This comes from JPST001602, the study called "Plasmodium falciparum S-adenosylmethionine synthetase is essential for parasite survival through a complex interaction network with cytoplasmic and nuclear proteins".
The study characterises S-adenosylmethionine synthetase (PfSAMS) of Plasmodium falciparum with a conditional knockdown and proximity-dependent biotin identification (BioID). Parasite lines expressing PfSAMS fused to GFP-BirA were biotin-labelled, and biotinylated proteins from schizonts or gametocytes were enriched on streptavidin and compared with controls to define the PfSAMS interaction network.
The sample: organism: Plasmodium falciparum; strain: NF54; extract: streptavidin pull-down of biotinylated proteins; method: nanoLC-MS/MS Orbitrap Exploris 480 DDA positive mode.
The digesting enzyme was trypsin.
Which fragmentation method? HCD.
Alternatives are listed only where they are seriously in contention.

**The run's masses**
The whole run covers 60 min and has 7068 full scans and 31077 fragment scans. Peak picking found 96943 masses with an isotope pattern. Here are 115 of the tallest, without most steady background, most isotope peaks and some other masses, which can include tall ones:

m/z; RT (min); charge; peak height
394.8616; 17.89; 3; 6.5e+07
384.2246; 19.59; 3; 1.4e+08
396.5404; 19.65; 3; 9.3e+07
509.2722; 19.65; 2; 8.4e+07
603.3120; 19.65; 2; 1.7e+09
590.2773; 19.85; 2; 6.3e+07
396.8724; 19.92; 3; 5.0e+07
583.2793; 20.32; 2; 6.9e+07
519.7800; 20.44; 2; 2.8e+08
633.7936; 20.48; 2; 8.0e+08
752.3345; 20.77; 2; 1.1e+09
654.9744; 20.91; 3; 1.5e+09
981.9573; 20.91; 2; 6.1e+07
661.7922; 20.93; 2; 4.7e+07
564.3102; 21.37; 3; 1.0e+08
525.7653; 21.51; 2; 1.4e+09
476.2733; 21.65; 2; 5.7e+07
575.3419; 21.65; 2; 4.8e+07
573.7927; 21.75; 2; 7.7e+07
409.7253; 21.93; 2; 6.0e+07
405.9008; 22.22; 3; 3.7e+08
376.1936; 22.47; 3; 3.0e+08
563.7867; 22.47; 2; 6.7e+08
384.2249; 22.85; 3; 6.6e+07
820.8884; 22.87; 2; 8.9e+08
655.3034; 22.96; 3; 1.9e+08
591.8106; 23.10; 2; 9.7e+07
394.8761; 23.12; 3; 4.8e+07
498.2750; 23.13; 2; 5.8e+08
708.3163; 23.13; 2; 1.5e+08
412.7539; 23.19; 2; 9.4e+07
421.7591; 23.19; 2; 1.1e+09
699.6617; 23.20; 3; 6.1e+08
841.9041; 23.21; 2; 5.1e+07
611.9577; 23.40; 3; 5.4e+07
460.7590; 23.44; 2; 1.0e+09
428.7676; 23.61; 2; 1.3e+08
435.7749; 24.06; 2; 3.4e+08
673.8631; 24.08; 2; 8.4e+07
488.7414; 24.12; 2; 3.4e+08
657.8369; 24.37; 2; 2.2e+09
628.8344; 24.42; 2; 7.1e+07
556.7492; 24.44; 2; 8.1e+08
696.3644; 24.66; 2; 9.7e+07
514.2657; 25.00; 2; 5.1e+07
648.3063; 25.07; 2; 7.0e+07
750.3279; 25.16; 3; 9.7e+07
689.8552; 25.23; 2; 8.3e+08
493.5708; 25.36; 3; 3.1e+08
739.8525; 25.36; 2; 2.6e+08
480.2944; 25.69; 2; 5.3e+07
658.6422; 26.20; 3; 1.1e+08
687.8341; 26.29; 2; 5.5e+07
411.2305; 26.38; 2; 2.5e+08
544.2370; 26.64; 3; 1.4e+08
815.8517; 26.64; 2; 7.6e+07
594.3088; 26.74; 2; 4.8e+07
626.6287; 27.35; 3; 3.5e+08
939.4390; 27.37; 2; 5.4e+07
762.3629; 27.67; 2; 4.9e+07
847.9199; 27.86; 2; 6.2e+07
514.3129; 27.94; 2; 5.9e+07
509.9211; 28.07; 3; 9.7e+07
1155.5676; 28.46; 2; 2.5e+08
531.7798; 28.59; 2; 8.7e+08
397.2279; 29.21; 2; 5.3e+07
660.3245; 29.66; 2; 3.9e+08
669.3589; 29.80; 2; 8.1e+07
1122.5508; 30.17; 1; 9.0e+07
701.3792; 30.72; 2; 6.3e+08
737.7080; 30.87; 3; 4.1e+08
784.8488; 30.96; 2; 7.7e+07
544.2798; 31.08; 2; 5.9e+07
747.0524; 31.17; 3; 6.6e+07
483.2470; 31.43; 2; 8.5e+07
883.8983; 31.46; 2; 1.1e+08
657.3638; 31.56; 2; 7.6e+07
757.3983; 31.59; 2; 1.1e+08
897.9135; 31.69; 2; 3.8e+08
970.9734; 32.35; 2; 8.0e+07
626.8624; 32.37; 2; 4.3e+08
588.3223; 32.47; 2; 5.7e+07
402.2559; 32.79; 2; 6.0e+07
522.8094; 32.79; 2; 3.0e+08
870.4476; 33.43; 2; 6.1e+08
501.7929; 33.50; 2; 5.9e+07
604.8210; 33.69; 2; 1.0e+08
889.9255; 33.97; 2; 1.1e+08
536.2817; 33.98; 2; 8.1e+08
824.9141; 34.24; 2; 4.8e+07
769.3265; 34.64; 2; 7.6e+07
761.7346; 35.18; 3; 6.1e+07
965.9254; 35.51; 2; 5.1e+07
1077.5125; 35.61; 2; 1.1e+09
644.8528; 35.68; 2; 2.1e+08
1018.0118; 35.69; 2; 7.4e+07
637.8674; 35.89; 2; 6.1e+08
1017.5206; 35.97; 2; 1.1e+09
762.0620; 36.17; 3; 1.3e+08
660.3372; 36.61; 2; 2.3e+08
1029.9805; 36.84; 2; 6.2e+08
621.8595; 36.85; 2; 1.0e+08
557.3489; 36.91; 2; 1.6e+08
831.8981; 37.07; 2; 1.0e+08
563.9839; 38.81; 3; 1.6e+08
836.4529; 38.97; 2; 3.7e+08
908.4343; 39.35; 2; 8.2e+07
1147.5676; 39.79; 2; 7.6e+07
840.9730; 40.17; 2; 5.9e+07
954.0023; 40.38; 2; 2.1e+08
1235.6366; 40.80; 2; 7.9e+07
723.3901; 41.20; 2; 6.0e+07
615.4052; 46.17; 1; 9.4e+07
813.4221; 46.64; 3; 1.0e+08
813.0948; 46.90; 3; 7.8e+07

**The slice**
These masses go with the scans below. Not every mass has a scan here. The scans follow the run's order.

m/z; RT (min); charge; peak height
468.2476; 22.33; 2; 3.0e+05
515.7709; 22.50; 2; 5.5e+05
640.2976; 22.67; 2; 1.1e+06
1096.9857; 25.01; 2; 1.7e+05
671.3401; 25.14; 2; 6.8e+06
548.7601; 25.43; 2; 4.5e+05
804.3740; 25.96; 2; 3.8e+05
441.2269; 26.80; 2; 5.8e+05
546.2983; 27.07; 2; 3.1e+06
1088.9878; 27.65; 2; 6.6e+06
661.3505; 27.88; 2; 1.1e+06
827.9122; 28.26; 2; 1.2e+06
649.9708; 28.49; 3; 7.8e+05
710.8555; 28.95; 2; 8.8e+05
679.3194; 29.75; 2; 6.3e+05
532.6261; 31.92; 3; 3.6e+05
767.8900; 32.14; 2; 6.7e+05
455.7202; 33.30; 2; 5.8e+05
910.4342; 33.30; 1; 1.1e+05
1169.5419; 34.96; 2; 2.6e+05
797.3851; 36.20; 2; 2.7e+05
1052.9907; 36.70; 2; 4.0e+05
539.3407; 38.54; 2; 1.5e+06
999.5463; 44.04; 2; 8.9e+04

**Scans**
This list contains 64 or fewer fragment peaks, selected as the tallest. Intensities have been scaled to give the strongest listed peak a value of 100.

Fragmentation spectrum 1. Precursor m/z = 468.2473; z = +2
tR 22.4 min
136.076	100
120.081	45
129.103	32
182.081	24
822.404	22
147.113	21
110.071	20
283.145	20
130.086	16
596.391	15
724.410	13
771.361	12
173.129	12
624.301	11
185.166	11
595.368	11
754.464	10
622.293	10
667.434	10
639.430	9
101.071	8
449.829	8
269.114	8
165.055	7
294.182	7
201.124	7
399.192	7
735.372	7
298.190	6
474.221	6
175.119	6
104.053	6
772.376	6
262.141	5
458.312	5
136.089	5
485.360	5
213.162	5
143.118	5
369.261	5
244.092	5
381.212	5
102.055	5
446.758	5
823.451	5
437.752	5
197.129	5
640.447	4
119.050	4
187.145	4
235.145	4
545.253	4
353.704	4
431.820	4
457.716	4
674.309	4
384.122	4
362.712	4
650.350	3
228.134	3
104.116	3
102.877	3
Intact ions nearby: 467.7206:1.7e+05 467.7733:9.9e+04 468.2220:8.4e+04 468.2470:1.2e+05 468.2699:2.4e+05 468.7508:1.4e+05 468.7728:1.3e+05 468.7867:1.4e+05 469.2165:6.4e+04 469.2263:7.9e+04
Proposed peptide: not identified

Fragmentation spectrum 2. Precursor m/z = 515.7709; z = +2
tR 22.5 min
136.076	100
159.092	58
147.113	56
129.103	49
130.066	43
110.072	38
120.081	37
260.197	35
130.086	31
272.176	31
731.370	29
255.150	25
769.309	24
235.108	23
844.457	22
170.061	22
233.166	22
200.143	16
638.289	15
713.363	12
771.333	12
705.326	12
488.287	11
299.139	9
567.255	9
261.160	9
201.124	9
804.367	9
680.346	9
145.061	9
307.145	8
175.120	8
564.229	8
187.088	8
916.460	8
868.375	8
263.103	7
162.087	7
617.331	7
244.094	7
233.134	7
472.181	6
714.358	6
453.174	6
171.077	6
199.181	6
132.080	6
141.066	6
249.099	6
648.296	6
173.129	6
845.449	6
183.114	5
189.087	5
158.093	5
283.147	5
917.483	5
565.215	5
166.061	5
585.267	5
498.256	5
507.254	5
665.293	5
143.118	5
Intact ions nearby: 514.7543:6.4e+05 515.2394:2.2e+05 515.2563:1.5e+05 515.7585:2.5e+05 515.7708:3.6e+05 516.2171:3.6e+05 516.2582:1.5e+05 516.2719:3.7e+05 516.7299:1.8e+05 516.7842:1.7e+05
Proposed peptide: WLNENNIK
Est. probability: 0.99
Assignments: 147.11 y1, 260.20 y2, 488.29 y4, 617.33 y5, 731.37 y6, 844.46 y7, 771.33 b6, 129.10 y1-H2O, 130.09 y1-NH3, 713.36 y6-H2O, 272.18 a2, 507.25 precursor-NH3^2, 472.18 int(NENN), 159.09 imm(W)

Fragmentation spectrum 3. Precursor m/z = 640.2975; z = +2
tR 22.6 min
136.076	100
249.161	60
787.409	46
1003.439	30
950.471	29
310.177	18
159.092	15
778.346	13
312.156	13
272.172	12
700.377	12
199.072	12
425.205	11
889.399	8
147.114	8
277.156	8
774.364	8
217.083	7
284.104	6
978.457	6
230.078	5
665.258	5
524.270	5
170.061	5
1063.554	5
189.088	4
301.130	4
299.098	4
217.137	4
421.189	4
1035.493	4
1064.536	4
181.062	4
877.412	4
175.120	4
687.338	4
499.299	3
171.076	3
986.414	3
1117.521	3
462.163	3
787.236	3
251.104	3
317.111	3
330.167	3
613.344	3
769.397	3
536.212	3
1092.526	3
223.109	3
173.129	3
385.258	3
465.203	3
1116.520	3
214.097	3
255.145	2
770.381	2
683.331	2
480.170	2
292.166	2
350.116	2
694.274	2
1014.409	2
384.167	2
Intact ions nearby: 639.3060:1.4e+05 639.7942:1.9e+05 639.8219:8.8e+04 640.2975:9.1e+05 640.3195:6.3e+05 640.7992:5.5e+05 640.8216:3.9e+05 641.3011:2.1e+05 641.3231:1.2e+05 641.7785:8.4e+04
Proposed peptide: YINDSYVDYK
Est. probability: 0.99
Assignments: 147.11 y1, 310.18 y2, 425.21 y3, 524.27 y4, 687.34 y5, 774.36 y6, 889.40 y7, 1003.44 y8, 1116.52 y9, 277.16 b2, 292.17 y2-H2O, 986.41 y8-NH3, 249.16 a2, 223.11 int(SY-CO), 230.08 int(ND), 251.10 int(SY), 299.10 int(NDS-H2O), 317.11 int(NDS), 465.20 int(DSYV), 136.08 imm(Y), 1117.52 y9+i

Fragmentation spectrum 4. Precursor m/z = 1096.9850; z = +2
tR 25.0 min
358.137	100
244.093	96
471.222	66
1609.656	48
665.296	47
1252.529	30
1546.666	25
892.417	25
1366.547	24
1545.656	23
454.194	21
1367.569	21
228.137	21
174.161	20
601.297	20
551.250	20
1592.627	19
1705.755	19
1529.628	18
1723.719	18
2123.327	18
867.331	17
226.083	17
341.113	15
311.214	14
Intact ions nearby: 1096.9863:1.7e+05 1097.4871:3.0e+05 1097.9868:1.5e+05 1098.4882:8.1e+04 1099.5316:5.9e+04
Proposed peptide: NENLLNENNMDNINM[+15.9949]QEK
Est. probability: 0.99
Assignments: 551.25 y4, 665.30 y5, 892.42 y7, 1252.53 y10, 1609.66 y13, 244.09 b2, 358.14 b3, 471.22 b4, 601.30 y5-CH4SO, 1545.66 y13-CH4SO, 1592.63 y13-NH3, 226.08 b2-H2O, 341.11 b3-NH3, 454.19 b4-NH3, 1546.67 y13-CH4SO+i

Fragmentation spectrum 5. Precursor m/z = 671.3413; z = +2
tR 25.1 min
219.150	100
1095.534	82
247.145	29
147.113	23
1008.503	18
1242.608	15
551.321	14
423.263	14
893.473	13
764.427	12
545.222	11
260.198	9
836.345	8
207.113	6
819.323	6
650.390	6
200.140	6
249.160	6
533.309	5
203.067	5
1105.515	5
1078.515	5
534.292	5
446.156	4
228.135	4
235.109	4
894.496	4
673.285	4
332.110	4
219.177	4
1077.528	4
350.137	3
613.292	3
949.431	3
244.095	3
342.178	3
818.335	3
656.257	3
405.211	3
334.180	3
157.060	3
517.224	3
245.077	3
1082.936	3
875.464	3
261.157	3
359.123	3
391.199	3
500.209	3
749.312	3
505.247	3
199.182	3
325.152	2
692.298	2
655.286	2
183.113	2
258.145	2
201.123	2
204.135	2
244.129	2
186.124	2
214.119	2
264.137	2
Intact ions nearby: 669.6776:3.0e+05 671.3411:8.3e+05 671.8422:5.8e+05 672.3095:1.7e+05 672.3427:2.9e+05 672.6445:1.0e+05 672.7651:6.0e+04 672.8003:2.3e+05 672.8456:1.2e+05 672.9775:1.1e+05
Proposed peptide: VFSDENVQYIK
Est. probability: 0.99
Assignments: 147.11 y1, 260.20 y2, 423.26 y3, 551.32 y4, 650.39 y5, 764.43 y6, 893.47 y7, 1008.50 y8, 1095.53 y9, 1242.61 y10, 247.15 b2, 334.18 b3, 692.30 b6, 533.31 y4-H2O, 534.29 y4-NH3, 875.46 y7-H2O, 1077.53 y9-H2O, 1078.52 y9-NH3, 613.29 y10-NH3^2, 219.15 a2, 186.12 int(NV-CO), 200.14 int(VQ-CO), 203.07 int(SD), 207.11 int(FS-CO), 214.12 int(NV), 228.14 int(VQ), 235.11 int(FS), 244.10 int(EN), 245.08 int(DE), 332.11 int(SDE), 342.18 int(NVQ), 350.14 int(FSD), 359.12 int(DEN), 391.20 int(VQY), 446.16 int(SDEN)

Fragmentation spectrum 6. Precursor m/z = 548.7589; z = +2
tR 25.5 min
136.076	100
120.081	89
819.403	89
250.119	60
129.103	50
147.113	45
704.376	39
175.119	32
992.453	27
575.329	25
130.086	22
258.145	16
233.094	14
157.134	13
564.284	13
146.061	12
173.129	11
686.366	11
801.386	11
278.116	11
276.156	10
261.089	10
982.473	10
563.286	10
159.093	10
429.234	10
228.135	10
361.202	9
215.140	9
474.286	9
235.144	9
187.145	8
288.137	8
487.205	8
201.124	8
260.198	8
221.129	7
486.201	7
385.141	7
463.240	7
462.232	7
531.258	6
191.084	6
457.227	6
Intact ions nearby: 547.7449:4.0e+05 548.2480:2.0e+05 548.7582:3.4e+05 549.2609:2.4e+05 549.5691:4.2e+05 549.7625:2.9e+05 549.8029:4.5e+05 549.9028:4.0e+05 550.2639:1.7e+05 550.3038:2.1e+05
Proposed peptide: NYDETIWR
Est. probability: 0.99
Assignments: 175.12 y1, 361.20 y2, 474.29 y3, 575.33 y4, 704.38 y5, 819.40 y6, 982.47 y7, 278.12 b2, 686.37 y5-H2O, 801.39 y6-H2O, 261.09 b2-NH3, 250.12 a2, 187.15 int(TI-CO), 215.14 int(TI), 136.08 imm(Y), 159.09 imm(W)

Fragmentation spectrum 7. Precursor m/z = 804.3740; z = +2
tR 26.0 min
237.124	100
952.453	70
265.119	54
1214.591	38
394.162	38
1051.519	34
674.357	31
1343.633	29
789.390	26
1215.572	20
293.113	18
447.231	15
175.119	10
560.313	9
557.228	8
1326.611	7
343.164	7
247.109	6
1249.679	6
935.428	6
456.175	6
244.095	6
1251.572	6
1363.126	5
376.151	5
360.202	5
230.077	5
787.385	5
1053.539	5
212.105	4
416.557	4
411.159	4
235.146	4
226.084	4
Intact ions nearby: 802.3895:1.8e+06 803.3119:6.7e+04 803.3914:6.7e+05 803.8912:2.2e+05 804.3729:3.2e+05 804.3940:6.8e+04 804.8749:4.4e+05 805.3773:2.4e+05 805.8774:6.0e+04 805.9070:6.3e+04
Proposed peptide: TYEYVYDNLSANR
Est. probability: 0.99
Assignments: 175.12 y1, 360.20 y3, 447.23 y4, 560.31 y5, 674.36 y6, 789.39 y7, 952.45 y8, 1051.52 y9, 1214.59 y10, 1343.63 y11, 265.12 b2, 394.16 b3, 557.23 b4, 935.43 y8-NH3, 1326.61 y11-NH3, 247.11 b2-H2O, 376.15 b3-H2O, 237.12 a2, 230.08 int(DN), 293.11 int(YE), 343.16 int(DNL), 456.18 int(YEY)

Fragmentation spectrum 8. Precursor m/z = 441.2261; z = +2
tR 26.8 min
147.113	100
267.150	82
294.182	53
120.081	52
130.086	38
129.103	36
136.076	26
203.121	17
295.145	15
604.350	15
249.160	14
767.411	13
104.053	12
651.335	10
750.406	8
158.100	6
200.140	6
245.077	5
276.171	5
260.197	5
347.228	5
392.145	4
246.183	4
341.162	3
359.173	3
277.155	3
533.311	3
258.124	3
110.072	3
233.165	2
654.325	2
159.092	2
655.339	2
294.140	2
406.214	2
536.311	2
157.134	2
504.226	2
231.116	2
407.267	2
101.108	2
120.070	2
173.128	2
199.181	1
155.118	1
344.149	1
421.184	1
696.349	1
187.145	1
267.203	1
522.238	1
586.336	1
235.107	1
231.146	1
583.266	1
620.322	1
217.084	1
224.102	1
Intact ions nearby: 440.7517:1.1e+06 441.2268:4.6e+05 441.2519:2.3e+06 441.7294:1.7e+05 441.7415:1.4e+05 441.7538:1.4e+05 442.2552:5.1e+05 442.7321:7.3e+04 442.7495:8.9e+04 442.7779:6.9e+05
Proposed peptide: MVDEFLK
Est. probability: 0.99
Assignments: 147.11 y1, 260.20 y2, 407.27 y3, 536.31 y4, 651.34 y5, 750.41 y6, 231.12 b2, 129.10 y1-H2O, 130.09 y1-NH3, 203.12 a2, 217.08 int(DE-CO), 245.08 int(DE), 344.15 int(VDE), 392.15 int(DEF), 101.11 imm(K), 104.05 imm(M), 120.08 imm(F)
Apparently also in the isolation window: IYAWTVK (2+, m/z 440.75): 246.18 y2, 277.16 b2, 347.23 y3, 533.31 y4, 604.35 y5, 767.41 y6

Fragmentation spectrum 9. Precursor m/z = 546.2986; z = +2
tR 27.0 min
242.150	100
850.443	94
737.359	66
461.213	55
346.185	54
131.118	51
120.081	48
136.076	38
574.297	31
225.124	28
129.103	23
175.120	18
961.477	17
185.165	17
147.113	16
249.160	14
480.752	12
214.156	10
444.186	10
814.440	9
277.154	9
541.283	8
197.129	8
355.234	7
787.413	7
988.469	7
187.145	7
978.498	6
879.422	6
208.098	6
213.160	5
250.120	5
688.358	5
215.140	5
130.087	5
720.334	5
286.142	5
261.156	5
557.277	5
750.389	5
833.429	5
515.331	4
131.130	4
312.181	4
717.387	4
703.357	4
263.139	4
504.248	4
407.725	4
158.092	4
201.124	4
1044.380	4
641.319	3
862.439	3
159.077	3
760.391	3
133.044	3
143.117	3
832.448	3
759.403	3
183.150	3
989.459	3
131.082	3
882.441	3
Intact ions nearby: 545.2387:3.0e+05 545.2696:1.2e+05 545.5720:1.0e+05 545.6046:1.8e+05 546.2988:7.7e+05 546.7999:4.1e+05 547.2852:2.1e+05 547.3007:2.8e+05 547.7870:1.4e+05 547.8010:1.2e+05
Proposed peptide: LQIYLN[+0.9840]GNR
Est. probability: 0.98
Assignments: 175.12 y1, 346.19 y3, 461.21 y4, 574.30 y5, 737.36 y6, 850.44 y7, 978.50 y8, 242.15 b2, 355.23 b3, 158.09 y1-NH3, 444.19 y4-NH3, 720.33 y6-NH3, 961.48 y8-NH3, 225.12 b2-NH3, 214.16 a2, 249.16 int(IY-CO), 277.15 int(IY), 286.14 int(LN[+0.9840]G), 136.08 imm(Y)

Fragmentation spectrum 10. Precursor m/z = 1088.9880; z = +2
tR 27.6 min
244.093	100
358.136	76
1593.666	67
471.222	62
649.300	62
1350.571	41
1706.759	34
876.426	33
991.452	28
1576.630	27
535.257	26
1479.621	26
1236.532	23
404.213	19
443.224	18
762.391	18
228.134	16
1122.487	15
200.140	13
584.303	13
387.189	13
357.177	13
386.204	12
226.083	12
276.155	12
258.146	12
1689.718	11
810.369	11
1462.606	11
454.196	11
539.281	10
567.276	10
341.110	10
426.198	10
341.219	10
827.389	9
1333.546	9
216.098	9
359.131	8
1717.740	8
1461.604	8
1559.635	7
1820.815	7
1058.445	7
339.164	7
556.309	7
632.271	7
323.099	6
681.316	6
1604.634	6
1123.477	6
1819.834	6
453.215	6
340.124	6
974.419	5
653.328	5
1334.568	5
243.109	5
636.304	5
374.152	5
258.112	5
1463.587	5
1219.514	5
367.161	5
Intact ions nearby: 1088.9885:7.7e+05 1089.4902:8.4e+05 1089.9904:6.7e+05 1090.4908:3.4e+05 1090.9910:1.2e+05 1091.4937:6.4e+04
Compared with scan 4, this peptide measures about 15.99 Da lighter. The peaks in common include scan 4's b2, b3 and b4. Shifted by that mass: that scan's y4 to 535.26, y5 to 649.30, y7 to 876.43, y10 to 1236.53, y13 to 1593.67.
Proposed peptide: NENLLNENNMDNINMQEK
Est. probability: 0.99
Assignments: 276.16 y2, 404.21 y3, 535.26 y4, 649.30 y5, 762.39 y6, 876.43 y7, 991.45 y8, 1122.49 y9, 1236.53 y10, 1350.57 y11, 1479.62 y12, 1593.67 y13, 1706.76 y14, 1819.83 y15, 244.09 b2, 358.14 b3, 471.22 b4, 584.30 b5, 827.39 b7, 258.15 y2-H2O, 386.20 y3-H2O, 387.19 y3-NH3, 632.27 y5-NH3, 974.42 y8-NH3, 1219.51 y10-NH3, 1333.55 y11-NH3, 1461.60 y12-H2O, 1462.61 y12-NH3, 1576.63 y13-NH3, 1689.72 y14-NH3, 226.08 b2-H2O, 340.12 b3-H2O, 341.11 b3-NH3, 453.22 b4-H2O, 454.20 b4-NH3, 567.28 b5-NH3, 681.32 b6-NH3, 810.37 b7-NH3, 216.10 a2, 443.22 a4, 556.31 a5, 200.14 int(NL-CO), 228.13 int(NL), 339.16 int(ENL-H2O), 341.22 int(NLL), 357.18 int(ENL), 374.15 int(NMQ)

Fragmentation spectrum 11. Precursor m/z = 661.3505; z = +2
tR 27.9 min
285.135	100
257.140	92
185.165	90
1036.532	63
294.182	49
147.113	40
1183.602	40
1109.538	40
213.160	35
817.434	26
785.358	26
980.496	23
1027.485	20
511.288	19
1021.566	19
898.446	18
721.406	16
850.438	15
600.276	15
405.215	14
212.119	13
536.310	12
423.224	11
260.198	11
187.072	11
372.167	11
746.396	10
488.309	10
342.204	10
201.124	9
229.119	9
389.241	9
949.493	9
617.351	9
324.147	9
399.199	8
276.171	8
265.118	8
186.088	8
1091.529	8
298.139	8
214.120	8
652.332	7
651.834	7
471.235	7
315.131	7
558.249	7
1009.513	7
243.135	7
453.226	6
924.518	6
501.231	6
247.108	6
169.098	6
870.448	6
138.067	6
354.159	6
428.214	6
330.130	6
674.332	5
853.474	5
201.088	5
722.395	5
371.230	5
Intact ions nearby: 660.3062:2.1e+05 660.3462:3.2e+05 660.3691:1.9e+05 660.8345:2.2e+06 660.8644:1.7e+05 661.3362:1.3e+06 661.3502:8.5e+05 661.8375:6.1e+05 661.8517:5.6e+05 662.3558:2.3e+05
Proposed peptide: LVEYAEEVELK
Est. probability: 0.99
Assignments: 147.11 y1, 260.20 y2, 389.24 y3, 488.31 y4, 617.35 y5, 746.40 y6, 817.43 y7, 980.50 y8, 1109.54 y9, 213.16 b2, 342.20 b3, 371.23 y3-H2O, 1091.53 y9-H2O, 185.17 a2, 330.13 int(AEE)
Apparently also in the isolation window: HFSVEGQLEFK (2+, m/z 660.84): 285.14 b2, 294.18 y2, 372.17 b3, 423.22 y3, 471.24 b4, 536.31 y4, 600.28 b5, 785.36 b7, 850.44 y7, 898.45 b8, 1027.49 b9, 1036.53 y9, 1183.60 y10

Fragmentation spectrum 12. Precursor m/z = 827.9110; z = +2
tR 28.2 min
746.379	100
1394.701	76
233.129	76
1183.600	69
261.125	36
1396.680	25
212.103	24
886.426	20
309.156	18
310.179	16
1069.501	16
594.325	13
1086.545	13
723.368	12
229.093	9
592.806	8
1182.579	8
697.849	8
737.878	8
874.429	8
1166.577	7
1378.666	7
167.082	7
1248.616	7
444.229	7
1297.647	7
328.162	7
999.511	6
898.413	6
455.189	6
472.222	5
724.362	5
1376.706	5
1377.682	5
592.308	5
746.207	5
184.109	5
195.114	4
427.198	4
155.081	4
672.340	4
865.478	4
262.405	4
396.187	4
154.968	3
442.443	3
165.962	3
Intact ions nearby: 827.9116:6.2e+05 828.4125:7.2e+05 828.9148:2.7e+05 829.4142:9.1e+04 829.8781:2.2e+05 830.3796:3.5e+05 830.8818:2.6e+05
Proposed peptide: YPPNPSLYEGNLYK
Est. probability: 0.99
Assignments: 310.18 y2, 594.33 y5, 723.37 y6, 886.43 y7, 999.51 y8, 1086.55 y9, 1183.60 y10, 592.31 y10^2, 1297.65 y11, 1394.70 y12, 697.85 y12^2, 746.38 y13^2, 261.13 b2, 472.22 b4, 1069.50 y9-NH3, 1166.58 y10-NH3, 1376.71 y12-H2O, 1377.68 y12-NH3, 737.88 y13-NH3^2, 455.19 b4-NH3, 233.13 a2, 184.11 int(PN-CO), 195.11 int(PP), 212.10 int(PN), 309.16 int(PPN), 396.19 int(PNPS), 672.34 int(PNPSLY)

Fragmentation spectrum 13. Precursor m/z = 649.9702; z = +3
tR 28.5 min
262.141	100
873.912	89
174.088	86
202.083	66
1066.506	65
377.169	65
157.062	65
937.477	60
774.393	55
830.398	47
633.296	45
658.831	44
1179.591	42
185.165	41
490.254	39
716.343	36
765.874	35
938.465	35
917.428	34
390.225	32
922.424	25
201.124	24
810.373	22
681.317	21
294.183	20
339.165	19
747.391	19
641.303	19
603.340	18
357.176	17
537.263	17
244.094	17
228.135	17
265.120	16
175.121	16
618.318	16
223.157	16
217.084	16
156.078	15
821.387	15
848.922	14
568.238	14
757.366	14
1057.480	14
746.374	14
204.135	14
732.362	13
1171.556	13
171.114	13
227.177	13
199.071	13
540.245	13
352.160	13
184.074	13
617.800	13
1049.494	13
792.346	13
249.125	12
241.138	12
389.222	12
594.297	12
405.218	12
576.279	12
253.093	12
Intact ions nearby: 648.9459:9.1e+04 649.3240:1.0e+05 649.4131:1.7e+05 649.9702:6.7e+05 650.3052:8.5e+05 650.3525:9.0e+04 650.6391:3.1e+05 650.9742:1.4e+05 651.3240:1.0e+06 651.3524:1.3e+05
Proposed peptide: NSSEVDHLEYGNLLDDK
Est. probability: 0.99
Assignments: 262.14 y2, 377.17 y3, 490.25 y4, 603.34 y5, 774.39 y7, 937.48 y8, 1066.51 y9, 1179.59 y10, 658.83 y11^2, 716.34 y12^2, 765.87 y13^2, 830.40 y14^2, 873.91 y15^2, 917.43 y16^2, 202.08 b2, 757.37 y7-NH3, 1049.49 y9-NH3, 821.39 y14-H2O^2, 184.07 b2-H2O, 174.09 a2, 199.07 int(SE-H2O), 217.08 int(SE), 227.18 int(LL), 228.14 int(NL), 253.09 int(DH), 352.16 int(VDH)

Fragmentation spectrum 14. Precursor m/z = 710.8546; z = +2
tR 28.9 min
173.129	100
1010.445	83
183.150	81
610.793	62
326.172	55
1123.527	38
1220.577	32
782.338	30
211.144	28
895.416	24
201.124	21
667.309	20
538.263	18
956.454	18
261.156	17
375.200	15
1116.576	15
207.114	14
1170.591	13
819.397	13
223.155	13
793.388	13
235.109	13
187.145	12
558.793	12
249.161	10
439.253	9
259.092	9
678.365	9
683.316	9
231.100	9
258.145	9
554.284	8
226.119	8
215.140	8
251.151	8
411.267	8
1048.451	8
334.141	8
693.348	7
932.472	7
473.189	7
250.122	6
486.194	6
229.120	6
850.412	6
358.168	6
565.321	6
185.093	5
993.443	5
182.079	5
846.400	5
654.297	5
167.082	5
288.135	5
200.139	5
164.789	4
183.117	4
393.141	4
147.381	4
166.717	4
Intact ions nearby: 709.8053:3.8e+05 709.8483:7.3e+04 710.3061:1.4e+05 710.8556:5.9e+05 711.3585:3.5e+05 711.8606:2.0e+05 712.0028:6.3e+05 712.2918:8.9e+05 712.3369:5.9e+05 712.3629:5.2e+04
Proposed peptide: SIPLDIDEYNNK
Est. probability: 0.99
Assignments: 261.16 y2, 375.20 y3, 538.26 y4, 667.31 y5, 782.34 y6, 895.42 y7, 1010.45 y8, 1123.53 y9, 1220.58 y10, 610.79 y10^2, 201.12 b2, 411.27 b4, 358.17 y3-NH3, 173.13 a2, 183.15 int(IP-CO), 211.14 int(IP), 229.12 int(LD), 326.17 int(PLD), 439.25 int(IPLD), 473.19 int(DIDE), 554.28 int(PLDID)

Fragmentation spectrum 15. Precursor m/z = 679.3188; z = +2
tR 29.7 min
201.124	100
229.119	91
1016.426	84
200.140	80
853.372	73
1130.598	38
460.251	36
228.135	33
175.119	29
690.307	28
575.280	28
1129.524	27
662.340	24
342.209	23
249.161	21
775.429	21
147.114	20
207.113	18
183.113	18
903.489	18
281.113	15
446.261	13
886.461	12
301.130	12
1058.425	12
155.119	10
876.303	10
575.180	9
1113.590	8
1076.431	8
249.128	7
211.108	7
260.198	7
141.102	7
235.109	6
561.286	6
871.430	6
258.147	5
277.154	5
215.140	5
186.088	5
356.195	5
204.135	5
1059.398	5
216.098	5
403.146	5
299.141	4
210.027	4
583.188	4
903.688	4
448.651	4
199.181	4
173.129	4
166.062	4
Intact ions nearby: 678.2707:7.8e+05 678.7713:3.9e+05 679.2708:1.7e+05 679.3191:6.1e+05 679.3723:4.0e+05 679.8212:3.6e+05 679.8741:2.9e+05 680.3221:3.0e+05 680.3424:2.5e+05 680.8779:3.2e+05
Proposed peptide: DLLYYDDGIDR
Est. probability: 0.99
Assignments: 175.12 y1, 460.25 y4, 575.28 y5, 690.31 y6, 853.37 y7, 1016.43 y8, 1129.52 y9, 229.12 b2, 211.11 b2-H2O, 201.12 a2, 249.16 int(LY-CO), 277.15 int(LY)

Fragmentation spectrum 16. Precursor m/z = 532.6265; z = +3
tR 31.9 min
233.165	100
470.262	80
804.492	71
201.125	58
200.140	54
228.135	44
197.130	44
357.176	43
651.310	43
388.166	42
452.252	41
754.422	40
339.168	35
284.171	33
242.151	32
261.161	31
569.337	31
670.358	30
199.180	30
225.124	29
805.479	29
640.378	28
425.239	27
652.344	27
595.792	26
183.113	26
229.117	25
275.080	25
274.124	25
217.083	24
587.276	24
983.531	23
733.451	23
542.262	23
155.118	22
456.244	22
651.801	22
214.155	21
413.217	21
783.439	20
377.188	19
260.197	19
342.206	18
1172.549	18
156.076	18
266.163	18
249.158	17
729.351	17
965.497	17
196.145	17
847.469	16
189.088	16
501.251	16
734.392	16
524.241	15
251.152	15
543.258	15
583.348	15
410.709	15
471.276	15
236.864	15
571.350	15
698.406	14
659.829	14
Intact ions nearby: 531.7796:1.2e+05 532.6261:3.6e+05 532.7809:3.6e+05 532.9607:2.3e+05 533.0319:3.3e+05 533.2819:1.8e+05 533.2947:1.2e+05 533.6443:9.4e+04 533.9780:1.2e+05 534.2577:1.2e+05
Proposed peptide: IC[+57.0215]NLLDINAVSHVK
Est. probability: 0.90
Assignments: 569.34 y5, 640.38 y6, 754.42 y7, 274.12 b2, 388.17 b3, 501.25 b4, 729.35 b6, 965.50 y9-NH3
Apparently also in the isolation window: QIDILNIQEDYIKEEHK (4+, m/z 532.78): 242.15 b2, 284.17 y2, 357.18 b3, 413.22 y3, 470.26 b4, 542.26 y4, 583.35 b5, 670.36 y5, 783.44 y6

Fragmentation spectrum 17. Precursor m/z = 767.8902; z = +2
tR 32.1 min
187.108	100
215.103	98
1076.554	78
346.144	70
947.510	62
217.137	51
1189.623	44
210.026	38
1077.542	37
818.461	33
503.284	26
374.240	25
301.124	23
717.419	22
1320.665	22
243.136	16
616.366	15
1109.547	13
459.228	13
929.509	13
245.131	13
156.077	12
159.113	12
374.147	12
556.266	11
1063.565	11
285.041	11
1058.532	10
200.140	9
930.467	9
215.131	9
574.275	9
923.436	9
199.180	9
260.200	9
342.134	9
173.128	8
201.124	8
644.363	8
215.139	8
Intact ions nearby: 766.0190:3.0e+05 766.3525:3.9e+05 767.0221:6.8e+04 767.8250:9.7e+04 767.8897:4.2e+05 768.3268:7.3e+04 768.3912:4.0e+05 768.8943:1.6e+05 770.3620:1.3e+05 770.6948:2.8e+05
Proposed peptide: DVMLEETTLENIK
Est. probability: 0.99
Assignments: 260.20 y2, 374.24 y3, 503.28 y4, 616.37 y5, 717.42 y6, 818.46 y7, 947.51 y8, 1076.55 y9, 1189.62 y10, 1320.67 y11, 215.10 b2, 346.14 b3, 459.23 b4, 929.51 y8-H2O, 930.47 y8-NH3, 1058.53 y9-H2O, 187.11 a2, 215.14 int(TL), 217.14 int(ML-CO), 243.14 int(LE), 245.13 int(ML)

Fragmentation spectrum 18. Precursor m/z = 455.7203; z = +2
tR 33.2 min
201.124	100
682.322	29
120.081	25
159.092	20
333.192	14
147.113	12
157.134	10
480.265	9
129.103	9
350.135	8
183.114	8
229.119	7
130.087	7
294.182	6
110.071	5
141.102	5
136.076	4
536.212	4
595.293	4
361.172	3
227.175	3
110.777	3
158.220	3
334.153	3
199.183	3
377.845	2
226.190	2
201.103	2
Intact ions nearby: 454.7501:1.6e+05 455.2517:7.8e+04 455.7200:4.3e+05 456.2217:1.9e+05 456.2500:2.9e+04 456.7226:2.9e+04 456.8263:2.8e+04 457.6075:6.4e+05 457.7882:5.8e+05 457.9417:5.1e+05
Proposed peptide: DLSDFWK
Est. probability: 0.99
Assignments: 147.11 y1, 333.19 y2, 480.27 y3, 595.29 y4, 682.32 y5, 229.12 b2, 129.10 y1-H2O, 130.09 y1-NH3, 201.12 a2, 334.15 int(FW), 350.14 int(SDF), 536.21 int(SDFW), 120.08 imm(F), 159.09 imm(W)

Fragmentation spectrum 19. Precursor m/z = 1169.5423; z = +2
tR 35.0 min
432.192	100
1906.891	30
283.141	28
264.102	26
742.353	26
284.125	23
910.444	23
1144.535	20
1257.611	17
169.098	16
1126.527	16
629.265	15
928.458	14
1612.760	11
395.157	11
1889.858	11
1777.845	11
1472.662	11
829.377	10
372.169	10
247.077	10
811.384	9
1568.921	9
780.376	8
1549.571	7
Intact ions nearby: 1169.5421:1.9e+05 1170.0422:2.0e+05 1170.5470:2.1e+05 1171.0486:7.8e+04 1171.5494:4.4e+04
Proposed peptide: AYHEQLSVSEITNSAFEPANM
Est. probability: 0.99
Assignments: 264.10 y2, 432.19 y4, 372.17 b3, 629.27 b5, 742.35 b6, 829.38 b7, 928.46 b8, 1144.54 b10, 1257.61 b11, 780.38 b14^2, 1777.85 b16, 1906.89 b17, 247.08 y2-NH3, 811.38 b7-H2O, 910.44 b8-H2O, 1126.53 b10-H2O, 1612.76 b15-H2O, 1889.86 b17-NH3, 169.10 int(PA), 283.14 int(PAN)

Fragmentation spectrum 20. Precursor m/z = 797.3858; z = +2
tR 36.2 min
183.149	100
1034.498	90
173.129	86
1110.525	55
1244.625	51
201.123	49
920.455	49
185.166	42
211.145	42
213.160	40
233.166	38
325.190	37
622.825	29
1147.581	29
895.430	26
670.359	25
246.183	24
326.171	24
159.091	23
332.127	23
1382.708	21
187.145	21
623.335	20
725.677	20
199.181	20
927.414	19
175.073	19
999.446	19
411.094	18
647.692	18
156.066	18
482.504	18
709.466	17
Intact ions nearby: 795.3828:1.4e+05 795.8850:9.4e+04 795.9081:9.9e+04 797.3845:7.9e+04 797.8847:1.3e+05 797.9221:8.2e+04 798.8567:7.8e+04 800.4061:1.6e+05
Proposed peptide: DSFPLNSYYNFVK
Est. probability: 0.99
Assignments: 246.18 y2, 670.36 y5, 920.46 y7, 1034.50 y8, 1147.58 y9, 1244.63 y10, 622.83 y10^2, 332.13 b3-H2O, 175.07 a2, 325.19 int(PLN)

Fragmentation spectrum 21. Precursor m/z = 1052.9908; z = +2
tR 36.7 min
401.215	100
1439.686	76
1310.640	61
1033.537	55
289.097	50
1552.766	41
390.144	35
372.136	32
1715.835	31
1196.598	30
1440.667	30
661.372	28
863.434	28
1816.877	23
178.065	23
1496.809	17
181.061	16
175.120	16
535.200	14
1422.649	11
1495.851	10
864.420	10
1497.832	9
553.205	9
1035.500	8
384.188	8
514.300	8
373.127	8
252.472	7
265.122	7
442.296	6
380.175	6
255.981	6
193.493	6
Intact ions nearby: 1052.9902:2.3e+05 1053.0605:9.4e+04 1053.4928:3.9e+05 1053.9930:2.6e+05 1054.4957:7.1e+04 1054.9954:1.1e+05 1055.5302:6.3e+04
Proposed peptide: C[+57.0215]QTYLENYGISDFIPER
Est. probability: 0.99
Assignments: 175.12 y1, 401.22 y3, 514.30 y4, 661.37 y5, 863.43 y7, 1033.54 y9, 1196.60 y10, 1310.64 y11, 1439.69 y12, 1552.77 y13, 1715.84 y14, 1816.88 y15, 289.10 b2, 390.14 b3, 553.21 b4, 384.19 y3-NH3, 1422.65 y12-NH3, 372.14 b3-H2O, 535.20 b4-H2O

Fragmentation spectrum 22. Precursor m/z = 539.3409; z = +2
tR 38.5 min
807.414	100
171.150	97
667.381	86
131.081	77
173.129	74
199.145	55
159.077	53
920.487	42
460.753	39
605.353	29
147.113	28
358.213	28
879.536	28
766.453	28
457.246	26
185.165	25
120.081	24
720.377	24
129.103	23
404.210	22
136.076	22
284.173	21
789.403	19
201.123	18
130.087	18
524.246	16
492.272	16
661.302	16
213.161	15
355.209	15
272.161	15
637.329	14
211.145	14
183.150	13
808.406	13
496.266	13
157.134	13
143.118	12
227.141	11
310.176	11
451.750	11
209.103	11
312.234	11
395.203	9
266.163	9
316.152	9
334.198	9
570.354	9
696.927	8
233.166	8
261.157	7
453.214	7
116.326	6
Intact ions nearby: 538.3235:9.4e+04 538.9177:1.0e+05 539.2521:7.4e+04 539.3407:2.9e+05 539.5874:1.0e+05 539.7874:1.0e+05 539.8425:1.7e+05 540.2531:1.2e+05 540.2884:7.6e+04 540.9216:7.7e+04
Proposed peptide: VVIVPIFYK
Est. probability: 0.99
Assignments: 147.11 y1, 310.18 y2, 457.25 y3, 667.38 y5, 334.20 y5^2, 766.45 y6, 879.54 y7, 199.15 b2, 129.10 y1-H2O, 130.09 y1-NH3, 171.15 a2, 358.21 int(PIF), 120.08 imm(F), 136.08 imm(Y)

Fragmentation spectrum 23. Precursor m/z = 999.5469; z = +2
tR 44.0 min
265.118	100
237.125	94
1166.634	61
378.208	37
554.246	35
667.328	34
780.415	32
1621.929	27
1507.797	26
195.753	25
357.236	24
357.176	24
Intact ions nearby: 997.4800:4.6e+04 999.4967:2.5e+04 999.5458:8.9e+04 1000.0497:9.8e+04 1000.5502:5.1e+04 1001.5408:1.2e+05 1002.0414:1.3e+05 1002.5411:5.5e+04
Proposed peptide: TYILNNLTTLALIDEYK
Est. probability: 0.90
Assignments: 554.25 y4, 667.33 y5, 780.42 y6, 1166.63 y10, 1507.80 y13, 265.12 b2, 378.21 b3, 237.13 a2

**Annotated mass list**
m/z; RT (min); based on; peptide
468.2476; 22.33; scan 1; unknown
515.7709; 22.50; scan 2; WLNENNIK
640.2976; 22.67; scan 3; YINDSYVDYK
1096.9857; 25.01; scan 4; NENLLNENNMDNINM[+15.9949]QEK
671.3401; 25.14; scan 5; VFSDENVQYIK
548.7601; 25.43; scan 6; NYDETIWR
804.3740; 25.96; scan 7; TYEYVYDNLSANR
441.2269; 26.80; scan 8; MVDEFLK
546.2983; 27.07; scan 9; LQIYLN[+0.9840]GNR
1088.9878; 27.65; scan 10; NENLLNENNMDNINMQEK
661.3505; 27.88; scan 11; LVEYAEEVELK
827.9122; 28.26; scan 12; YPPNPSLYEGNLYK
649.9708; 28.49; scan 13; NSSEVDHLEYGNLLDDK
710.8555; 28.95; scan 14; SIPLDIDEYNNK
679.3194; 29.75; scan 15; DLLYYDDGIDR
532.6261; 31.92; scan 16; IC[+57.0215]NLLDINAVSHVK
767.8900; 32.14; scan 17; DVMLEETTLENIK
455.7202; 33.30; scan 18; DLSDFWK
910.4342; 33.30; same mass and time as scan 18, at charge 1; DLSDFWK
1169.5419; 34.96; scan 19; AYHEQLSVSEITNSAFEPANM
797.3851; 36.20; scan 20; DSFPLNSYYNFVK
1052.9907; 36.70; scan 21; C[+57.0215]QTYLENYGISDFIPER
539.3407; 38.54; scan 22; VVIVPIFYK
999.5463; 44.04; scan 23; TYILNNLTTLALIDEYK